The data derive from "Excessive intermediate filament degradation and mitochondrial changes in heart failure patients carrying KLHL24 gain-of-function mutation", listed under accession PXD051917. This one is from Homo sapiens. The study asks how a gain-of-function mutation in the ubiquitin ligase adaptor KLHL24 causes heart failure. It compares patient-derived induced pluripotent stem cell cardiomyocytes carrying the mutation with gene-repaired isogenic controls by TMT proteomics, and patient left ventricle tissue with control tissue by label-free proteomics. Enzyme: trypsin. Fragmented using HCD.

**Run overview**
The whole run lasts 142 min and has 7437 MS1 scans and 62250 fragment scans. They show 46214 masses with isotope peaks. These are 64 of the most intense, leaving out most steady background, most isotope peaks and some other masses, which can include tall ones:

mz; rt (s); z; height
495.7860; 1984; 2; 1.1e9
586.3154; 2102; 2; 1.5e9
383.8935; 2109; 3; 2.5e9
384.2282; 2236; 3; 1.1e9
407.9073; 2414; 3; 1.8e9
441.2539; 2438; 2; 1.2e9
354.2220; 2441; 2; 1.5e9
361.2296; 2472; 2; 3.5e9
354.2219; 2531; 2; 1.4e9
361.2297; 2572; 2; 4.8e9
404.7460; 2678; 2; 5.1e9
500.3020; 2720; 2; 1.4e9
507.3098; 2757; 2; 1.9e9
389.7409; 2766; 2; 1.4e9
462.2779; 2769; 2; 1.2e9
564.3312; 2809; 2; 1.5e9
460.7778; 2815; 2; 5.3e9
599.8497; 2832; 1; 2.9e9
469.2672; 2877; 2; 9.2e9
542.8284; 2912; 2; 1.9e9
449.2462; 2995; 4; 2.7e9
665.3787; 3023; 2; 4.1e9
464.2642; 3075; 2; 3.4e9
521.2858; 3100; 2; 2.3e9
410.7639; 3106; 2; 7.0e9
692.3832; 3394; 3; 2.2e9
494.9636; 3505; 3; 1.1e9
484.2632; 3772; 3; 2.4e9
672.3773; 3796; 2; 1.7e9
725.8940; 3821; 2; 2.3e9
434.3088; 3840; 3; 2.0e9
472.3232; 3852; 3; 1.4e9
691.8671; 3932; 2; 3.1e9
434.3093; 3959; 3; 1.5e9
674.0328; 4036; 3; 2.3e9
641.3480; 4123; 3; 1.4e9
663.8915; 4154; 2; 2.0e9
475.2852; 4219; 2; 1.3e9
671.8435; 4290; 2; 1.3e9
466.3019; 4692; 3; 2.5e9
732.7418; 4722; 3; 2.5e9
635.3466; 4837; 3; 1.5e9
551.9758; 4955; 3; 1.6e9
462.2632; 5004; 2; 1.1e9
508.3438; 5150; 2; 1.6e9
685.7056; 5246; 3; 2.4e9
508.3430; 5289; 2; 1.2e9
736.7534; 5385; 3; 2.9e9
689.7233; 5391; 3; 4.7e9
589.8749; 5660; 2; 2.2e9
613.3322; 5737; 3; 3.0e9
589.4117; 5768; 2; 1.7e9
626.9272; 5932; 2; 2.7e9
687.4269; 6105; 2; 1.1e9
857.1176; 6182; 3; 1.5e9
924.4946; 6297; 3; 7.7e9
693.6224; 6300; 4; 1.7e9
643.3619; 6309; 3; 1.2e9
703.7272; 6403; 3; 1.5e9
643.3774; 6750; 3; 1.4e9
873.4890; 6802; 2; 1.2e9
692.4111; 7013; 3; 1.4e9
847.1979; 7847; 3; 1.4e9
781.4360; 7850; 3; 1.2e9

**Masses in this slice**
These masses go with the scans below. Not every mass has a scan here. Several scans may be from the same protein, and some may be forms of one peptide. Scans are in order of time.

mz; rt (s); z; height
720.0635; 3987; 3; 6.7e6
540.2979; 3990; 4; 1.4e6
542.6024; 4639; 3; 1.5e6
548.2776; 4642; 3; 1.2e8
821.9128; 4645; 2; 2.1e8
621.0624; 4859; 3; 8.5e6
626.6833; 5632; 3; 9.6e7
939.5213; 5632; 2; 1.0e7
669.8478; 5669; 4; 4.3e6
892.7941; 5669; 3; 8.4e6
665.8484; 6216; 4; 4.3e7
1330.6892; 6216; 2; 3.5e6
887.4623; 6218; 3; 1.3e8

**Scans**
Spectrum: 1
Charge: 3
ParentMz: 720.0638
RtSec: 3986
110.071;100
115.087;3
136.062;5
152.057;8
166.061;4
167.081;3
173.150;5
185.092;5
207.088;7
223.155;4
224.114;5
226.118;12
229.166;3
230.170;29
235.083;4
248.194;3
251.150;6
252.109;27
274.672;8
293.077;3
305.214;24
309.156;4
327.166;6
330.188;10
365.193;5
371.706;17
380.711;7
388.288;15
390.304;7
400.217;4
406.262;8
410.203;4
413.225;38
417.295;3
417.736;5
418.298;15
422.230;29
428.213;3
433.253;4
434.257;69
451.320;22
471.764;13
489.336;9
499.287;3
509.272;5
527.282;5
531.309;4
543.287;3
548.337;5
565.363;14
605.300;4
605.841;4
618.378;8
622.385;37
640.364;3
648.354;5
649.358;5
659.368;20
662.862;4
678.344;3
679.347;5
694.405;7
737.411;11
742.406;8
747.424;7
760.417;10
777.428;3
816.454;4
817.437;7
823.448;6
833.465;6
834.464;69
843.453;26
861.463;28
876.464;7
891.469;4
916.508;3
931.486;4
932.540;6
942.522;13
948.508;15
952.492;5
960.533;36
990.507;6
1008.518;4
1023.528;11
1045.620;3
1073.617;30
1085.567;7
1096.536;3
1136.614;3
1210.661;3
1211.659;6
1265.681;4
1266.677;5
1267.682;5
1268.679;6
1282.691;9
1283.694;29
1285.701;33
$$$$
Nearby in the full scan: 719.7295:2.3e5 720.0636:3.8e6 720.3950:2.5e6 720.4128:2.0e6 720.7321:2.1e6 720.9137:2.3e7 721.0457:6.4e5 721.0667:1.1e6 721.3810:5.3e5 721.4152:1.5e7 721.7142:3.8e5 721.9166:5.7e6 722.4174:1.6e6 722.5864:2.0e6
Best match: [TMTpro]-EPQTTVIHNPDGNK[TMTpro] (prob. 0.99)
Source protein: Isoform Delta 9 of Calcium/calmodulin-dependent protein kinase type II subunit delta (CAMK2D, Q13557-6) (or a close relative)
What each peak is:
imm(H) 110.071
IH-CO internal 223.155
HN-CO internal 224.114
PQ internal 226.118
IH internal 251.150
HN internal 252.109
y2-NH3++ 274.672
intact tag 305.214
PQT-H2O internal 309.156
PQT internal 327.166
IHN internal 365.193
a1 406.262
y5++ 417.736
PQTT internal 428.213
b1 434.257
y1 451.320
PQTTV internal 527.282
b2 531.309
y7++ 543.287
y2-NH3 548.337
y2 565.363
b8++ 605.841
y3 622.385
PQTTVI internal 640.364
y9++ 649.358
b3 659.368
b9++ 662.862
y4 737.411
b4-H2O 742.406
b4 760.417
y5-H2O 816.454
y5-NH3 817.437
a5 833.465
y5 834.464
b5-H2O 843.453
b5 861.463
y6-NH3 931.486
a6 932.540
b6-H2O 942.522
y6 948.508
b6 960.533
a7 1045.620
b7 1073.617
y7 1085.567

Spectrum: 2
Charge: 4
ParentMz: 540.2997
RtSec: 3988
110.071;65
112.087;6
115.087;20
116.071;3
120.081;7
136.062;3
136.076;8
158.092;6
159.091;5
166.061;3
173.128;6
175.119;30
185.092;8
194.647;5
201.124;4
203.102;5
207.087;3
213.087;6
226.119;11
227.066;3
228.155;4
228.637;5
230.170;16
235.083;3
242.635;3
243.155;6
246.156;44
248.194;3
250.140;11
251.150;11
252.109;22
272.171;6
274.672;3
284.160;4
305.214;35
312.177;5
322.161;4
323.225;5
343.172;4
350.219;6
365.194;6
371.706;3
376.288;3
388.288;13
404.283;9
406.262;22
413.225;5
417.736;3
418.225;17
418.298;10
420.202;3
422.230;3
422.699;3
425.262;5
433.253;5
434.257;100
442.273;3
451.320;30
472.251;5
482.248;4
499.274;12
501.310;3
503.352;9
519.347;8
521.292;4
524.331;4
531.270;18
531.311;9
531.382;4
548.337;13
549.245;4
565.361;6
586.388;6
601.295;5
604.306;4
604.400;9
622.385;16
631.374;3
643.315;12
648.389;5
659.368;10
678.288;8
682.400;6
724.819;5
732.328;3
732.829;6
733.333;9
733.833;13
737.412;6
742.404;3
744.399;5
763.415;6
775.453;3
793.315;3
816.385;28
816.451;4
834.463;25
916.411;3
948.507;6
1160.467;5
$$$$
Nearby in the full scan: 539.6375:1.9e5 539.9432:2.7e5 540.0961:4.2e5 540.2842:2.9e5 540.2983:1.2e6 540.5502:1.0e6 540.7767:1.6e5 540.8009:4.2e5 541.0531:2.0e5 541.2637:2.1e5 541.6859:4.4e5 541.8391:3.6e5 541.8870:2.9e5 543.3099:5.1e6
The same neutral mass as scan 1, at another charge and at about the same time. The peaks in common include scan 1's b3, y1, y2, y3, y4, y5, y5++ and y6.
Best match: [TMTpro]-EPQTTVIHNPDGNK[TMTpro] (prob. 0.99)
Source protein: Isoform Delta 9 of Calcium/calmodulin-dependent protein kinase type II subunit delta (CAMK2D, Q13557-6) (or a close relative)
What each peak is:
imm(H) 110.071
y2-NH3++ 274.672
intact tag 305.214
VIH internal 350.219
IHN internal 365.194
a1 406.262
y5++ 417.736
b1 434.257
y1 451.320
b2 531.311
y2-NH3 548.337
y2 565.361
y3 622.385
a3 631.374
b3 659.368
y4 737.412
b4-H2O 742.404
y5-H2O 816.451
y5 834.463
y6 948.507
Probable co-eluting peptide: [TMTpro]-RGYFDEEMNR/3 at m/z 540.93, with y1 175.119, y3 420.202, y4 549.245, y5 678.288, y6 793.315, y9 1160.467

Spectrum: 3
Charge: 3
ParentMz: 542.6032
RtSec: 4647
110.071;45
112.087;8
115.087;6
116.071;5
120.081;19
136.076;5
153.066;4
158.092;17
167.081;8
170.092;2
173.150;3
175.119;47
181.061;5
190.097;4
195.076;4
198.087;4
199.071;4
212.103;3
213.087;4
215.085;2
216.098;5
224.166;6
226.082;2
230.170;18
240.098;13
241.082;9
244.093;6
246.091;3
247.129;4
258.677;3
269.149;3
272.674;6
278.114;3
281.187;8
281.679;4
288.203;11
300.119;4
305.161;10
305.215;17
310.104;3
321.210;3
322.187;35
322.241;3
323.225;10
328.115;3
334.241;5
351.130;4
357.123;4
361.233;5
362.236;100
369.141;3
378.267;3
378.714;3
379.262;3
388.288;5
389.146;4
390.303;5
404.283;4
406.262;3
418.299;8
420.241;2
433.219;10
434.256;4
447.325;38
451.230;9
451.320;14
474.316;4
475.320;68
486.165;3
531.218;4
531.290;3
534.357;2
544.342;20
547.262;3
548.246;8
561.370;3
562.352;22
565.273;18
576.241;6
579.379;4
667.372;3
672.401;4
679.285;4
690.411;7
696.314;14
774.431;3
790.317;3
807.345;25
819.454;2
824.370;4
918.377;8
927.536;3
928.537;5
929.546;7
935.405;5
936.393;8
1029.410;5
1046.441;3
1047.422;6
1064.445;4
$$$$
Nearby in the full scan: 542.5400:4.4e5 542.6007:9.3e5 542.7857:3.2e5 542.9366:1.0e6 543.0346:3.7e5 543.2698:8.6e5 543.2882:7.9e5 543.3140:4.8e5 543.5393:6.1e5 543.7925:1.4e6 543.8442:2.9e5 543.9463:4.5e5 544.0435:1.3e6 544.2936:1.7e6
Best match: unassigned

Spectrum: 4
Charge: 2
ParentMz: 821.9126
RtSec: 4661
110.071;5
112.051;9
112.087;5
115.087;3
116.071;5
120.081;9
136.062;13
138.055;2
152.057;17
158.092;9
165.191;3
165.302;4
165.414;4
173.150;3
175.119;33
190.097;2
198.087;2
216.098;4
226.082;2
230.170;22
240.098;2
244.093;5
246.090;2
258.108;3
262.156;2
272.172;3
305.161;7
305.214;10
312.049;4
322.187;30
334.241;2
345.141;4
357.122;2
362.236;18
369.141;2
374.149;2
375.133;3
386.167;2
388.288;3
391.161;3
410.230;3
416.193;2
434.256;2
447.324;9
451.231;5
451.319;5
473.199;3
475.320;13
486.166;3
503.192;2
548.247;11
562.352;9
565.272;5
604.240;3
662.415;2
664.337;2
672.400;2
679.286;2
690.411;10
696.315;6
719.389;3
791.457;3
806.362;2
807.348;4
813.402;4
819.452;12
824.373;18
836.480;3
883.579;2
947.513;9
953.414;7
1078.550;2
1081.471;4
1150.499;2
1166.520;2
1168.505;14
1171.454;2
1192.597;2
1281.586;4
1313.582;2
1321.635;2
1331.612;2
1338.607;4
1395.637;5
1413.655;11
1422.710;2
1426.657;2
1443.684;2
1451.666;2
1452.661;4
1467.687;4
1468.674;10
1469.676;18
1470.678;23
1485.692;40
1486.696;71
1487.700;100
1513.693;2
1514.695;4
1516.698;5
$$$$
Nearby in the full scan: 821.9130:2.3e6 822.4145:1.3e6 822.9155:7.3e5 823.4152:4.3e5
Best match: [TMTpro]-GISQEQMNEFR (prob. 0.99)
Source protein: Alpha-actinin-1 (ACTN1, P12814)
What each peak is:
imm(R-NH3) 112.087
imm(F) 120.081
y1-NH3 158.092
y1 175.119
y2-NH3 305.161
intact tag 305.214
y2 322.187
a1 334.241
SQE internal 345.141
MNE-H2O internal 357.122
b1 362.236
QMN internal 374.149
MNE internal 375.133
QEQ internal 386.167
NEF internal 391.161
a2 447.324
y3 451.231
SQEQ internal 473.199
b2 475.320
EQMN internal 503.192
y4-NH3 548.247
b3 562.352
y4 565.272
a4 662.415
b4-H2O 672.400
y5-NH3 679.286
b4 690.411
y5 696.315
a5 791.457
y6-H2O 806.362
y6-NH3 807.348
precursor-NH3++ 813.402
b5 819.452
y6 824.373
b6 947.513
y7 953.414
b7 1078.550
y8 1081.471
y9-H2O 1150.499
y9 1168.505
b8 1192.597
y10 1281.586
b9 1321.635

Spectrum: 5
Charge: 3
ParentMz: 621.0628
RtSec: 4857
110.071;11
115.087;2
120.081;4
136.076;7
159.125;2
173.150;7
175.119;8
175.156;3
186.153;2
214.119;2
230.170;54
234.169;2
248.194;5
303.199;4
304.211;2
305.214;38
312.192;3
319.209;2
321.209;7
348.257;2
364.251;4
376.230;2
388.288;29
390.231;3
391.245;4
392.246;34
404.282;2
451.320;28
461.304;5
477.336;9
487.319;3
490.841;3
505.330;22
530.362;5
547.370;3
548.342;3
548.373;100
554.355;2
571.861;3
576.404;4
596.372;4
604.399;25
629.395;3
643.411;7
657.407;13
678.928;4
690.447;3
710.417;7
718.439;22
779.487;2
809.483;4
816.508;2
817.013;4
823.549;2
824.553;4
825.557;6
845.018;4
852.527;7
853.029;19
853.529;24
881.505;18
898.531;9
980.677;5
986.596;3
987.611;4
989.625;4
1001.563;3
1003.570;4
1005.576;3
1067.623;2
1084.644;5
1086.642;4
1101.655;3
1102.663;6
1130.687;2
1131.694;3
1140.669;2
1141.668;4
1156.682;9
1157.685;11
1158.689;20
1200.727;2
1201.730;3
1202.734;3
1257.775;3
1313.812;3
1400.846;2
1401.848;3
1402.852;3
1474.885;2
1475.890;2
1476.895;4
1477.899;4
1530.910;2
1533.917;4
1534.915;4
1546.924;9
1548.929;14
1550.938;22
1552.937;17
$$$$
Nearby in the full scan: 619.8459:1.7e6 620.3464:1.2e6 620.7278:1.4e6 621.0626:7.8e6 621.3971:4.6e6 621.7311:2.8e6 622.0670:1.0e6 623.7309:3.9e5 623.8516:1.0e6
Best match: [TMTpro]-SIVNYK[TMTpro]PK[TMTpro] (prob. 0.99)
Source protein: Alpha-actinin-1 (ACTN1, P12814)
What each peak is:
imm(Y) 136.076
intact tag 305.214
a1 364.251
b1 392.246
y1 451.320
a2 477.336
b2-H2O 487.319
y3++ 490.841
b2 505.330
y2-H2O 530.362
y2 548.373
a3 576.404
b3 604.399
y5++ 629.395
b6++ 657.407
y6++ 678.928
a4 690.447
NYK[TMTpro] internal 710.417
b4 718.439
VNYK[TMTpro] internal 809.483
b5 881.505
y3 980.677
y5 1257.775
b6 1313.812

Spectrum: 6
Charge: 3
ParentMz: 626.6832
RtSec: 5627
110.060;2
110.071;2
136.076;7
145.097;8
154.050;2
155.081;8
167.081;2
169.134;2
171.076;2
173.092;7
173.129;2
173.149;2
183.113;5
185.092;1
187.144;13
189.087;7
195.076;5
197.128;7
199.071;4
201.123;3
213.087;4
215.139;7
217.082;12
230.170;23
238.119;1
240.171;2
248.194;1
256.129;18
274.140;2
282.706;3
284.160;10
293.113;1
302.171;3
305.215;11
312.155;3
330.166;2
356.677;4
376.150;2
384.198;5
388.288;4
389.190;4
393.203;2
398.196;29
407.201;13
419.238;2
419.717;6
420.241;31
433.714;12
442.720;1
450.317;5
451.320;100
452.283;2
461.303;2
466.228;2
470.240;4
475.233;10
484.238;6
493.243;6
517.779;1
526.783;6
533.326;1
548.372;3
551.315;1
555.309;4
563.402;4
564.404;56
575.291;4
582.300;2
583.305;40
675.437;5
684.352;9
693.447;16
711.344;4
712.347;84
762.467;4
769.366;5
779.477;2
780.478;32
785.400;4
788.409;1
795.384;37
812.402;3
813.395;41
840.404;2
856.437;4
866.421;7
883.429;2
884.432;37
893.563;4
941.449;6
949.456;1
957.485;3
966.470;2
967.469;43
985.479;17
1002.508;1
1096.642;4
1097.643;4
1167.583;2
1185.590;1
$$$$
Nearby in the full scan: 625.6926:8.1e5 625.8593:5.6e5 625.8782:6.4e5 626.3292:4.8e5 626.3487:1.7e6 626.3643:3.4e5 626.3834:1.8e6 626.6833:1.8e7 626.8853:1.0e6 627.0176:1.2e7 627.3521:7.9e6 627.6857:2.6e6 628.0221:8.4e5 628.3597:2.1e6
Best match: [TMTpro]-DYETATLSEIK[TMTpro] (prob. 0.99)
Source protein: Alpha-actinin-1 (ACTN1, P12814)
What each peak is:
imm(Y) 136.076
TA-CO internal 145.097
TA-H2O internal 155.081
TA internal 173.092
LS-CO internal 173.129
LS-H2O internal 183.113
TL-CO internal 187.144
SE-CO internal 189.087
TL-H2O internal 197.128
SE-H2O internal 199.071
LS internal 201.123
TL internal 215.139
SE internal 217.082
TAT-H2O internal 256.129
TAT internal 274.140
y2++ 282.706
TLS-H2O internal 284.160
YE internal 293.113
TLS internal 302.171
intact tag 305.215
LSE-H2O internal 312.155
LSE internal 330.166
b1 420.241
y1 451.320
y7++ 533.326
a2 555.309
y2 564.404
b2 583.305
y3-H2O 675.437
a3 684.352
y3 693.447
b3 712.347
y4-H2O 762.467
y4 780.478
a4 785.400
b4-H2O 795.384
b4 813.395
a5 856.437
b5-H2O 866.421
b5 884.432
y5 893.563
a6 957.485
b6-H2O 967.469
b6 985.479
b8-H2O 1167.583
b8 1185.590

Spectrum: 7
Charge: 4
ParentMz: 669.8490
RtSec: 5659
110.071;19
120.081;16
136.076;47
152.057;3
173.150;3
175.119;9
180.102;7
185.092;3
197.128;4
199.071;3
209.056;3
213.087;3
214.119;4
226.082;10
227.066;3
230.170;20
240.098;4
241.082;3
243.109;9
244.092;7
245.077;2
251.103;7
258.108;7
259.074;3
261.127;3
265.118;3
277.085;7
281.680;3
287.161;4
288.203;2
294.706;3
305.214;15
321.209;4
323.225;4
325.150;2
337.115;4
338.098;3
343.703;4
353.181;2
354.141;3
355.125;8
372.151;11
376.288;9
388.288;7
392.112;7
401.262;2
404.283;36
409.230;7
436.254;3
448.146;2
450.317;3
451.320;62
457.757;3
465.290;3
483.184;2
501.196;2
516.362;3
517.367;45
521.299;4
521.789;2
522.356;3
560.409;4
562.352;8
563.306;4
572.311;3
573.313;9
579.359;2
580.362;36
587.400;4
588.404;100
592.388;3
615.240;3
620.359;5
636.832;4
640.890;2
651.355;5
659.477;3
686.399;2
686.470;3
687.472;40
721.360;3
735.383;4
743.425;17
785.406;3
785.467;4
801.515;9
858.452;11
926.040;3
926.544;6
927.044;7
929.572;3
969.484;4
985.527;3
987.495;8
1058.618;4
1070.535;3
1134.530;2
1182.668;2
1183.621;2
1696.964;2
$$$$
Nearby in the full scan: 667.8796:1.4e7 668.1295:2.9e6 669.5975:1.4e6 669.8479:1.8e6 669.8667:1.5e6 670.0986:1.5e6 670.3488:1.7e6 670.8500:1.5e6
Best match: [TMTpro]-VLAVNQENEQLM[Oxidation]EDYEK[TMTpro] (prob. 0.99)
Source protein: Alpha-actinin-1 (ACTN1, P12814)
What each peak is:
imm(Y) 136.076
VN internal 214.119
EN-H2O internal 226.082
ED-H2O internal 227.066
QE-H2O internal 240.098
NQ internal 243.109
EN internal 244.092
ED internal 245.077
QE internal 258.108
M[Oxidation]E-H2O internal 259.074
LM[Oxidation] internal 261.127
M[Oxidation]E internal 277.085
y2-H2O++ 281.680
intact tag 305.214
NQE-H2O internal 354.141
NQE internal 372.151
a1 376.288
M[Oxidation]ED internal 392.112
b1 404.283
y1 451.320
QENE internal 501.196
b2 517.367
a3 560.409
y2-H2O 562.352
y2 580.362
b3 588.404
a4 659.477
b4 687.472
y3 743.425
b5 801.515
y4 858.452
b6 929.572
y5-H2O 969.484
y5 987.495
b7 1058.618
y6-CH4SO 1070.535
y6 1134.530
y7-CH4SO 1183.621
Probable co-eluting peptide: [TMTpro]-MHIVEQTEFIDDQTFQPHR/4 at m/z 669.59, with y1 175.119, y3 409.230, b2 573.313, b3 686.399, y6 785.406, b4 785.467

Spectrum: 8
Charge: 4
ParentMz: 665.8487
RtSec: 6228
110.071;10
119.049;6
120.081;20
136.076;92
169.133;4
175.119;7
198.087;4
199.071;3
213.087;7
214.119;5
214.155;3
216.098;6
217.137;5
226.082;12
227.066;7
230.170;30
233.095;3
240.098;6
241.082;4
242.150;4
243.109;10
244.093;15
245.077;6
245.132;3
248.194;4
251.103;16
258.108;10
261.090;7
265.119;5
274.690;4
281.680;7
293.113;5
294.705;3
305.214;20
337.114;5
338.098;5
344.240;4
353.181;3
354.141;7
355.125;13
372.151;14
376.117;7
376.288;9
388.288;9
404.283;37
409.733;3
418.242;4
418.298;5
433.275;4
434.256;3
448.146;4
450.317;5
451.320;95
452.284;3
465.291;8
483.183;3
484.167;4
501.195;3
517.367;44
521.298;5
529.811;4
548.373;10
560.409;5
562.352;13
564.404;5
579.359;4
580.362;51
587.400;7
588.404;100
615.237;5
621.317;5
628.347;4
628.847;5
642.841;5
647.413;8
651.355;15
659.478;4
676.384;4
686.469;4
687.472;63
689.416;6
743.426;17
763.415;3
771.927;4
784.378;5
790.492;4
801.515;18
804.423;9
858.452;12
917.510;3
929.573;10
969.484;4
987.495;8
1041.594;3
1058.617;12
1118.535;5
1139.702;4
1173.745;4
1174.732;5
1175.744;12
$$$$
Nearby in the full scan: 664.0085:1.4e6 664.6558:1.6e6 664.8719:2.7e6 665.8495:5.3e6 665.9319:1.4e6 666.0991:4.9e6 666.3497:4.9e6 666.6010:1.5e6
Relative to scan 7, this peptide measures about 16.00 Da lighter. Shared peaks include that scan's b5, b6, b7, y1, y2, y3, y4 and y5. Moved by the same mass: that scan's y6 to 1118.535.
Best match: [TMTpro]-VLAVNQENEQLMEDYEK[TMTpro] (prob. 0.99)
Source protein: Alpha-actinin-1 (ACTN1, P12814)
What each peak is:
imm(Y) 136.076
VN internal 214.119
QL-CO internal 214.155
EN-CO internal 216.098
LM-CO internal 217.137
EN-H2O internal 226.082
ED-H2O internal 227.066
ME-CO internal 233.095
QE-H2O internal 240.098
QL internal 242.150
NQ internal 243.109
EN internal 244.093
ED internal 245.077
LM internal 245.132
QE internal 258.108
ME internal 261.090
YE-CO internal 265.119
y2-H2O++ 281.680
YE internal 293.113
intact tag 305.214
NQE-H2O internal 354.141
NQE internal 372.151
MED internal 376.117
a1 376.288
b1 404.283
y1 451.320
QENE internal 501.195
b2 517.367
a3 560.409
y2-H2O 562.352
y2 580.362
b3 588.404
a4 659.478
b4 687.472
y3 743.426
b5 801.515
y4 858.452
b6 929.573
y5-H2O 969.484
y5 987.495
b7-NH3 1041.594
b7 1058.617
y6 1118.535

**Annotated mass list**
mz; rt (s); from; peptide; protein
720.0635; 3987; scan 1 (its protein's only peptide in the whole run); [TMTpro]-EPQTTVIHNPDGNK[TMTpro]; CAMK2D (or a close relative) (rests on one peptide)
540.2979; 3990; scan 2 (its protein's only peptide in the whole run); [TMTpro]-EPQTTVIHNPDGNK[TMTpro]; CAMK2D (or a close relative) (rests on one peptide)
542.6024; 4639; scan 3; unassigned; -
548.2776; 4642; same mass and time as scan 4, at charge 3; [TMTpro]-GISQEQMNEFR; ACTN1
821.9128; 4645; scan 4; [TMTpro]-GISQEQMNEFR; ACTN1
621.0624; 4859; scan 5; [TMTpro]-SIVNYK[TMTpro]PK[TMTpro]; ACTN1
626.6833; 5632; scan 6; [TMTpro]-DYETATLSEIK[TMTpro]; ACTN1
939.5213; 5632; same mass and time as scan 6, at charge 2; [TMTpro]-DYETATLSEIK[TMTpro]; ACTN1
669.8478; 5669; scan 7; [TMTpro]-VLAVNQENEQLM[Oxidation]EDYEK[TMTpro]; ACTN1
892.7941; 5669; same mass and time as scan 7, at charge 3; [TMTpro]-VLAVNQENEQLM[Oxidation]EDYEK[TMTpro]; ACTN1
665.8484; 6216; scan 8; [TMTpro]-VLAVNQENEQLMEDYEK[TMTpro]; ACTN1
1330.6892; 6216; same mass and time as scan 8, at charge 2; [TMTpro]-VLAVNQENEQLMEDYEK[TMTpro]; ACTN1
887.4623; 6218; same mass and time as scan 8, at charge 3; [TMTpro]-VLAVNQENEQLMEDYEK[TMTpro]; ACTN1

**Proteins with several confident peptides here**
- Scans 4, 5, 6, 7 and 8: 4 peptides of Alpha-actinin-1 (ACTN1, P12814). These scans cover residues 265-281, 421-431, 677-684 and 742-752 of its 892 residues.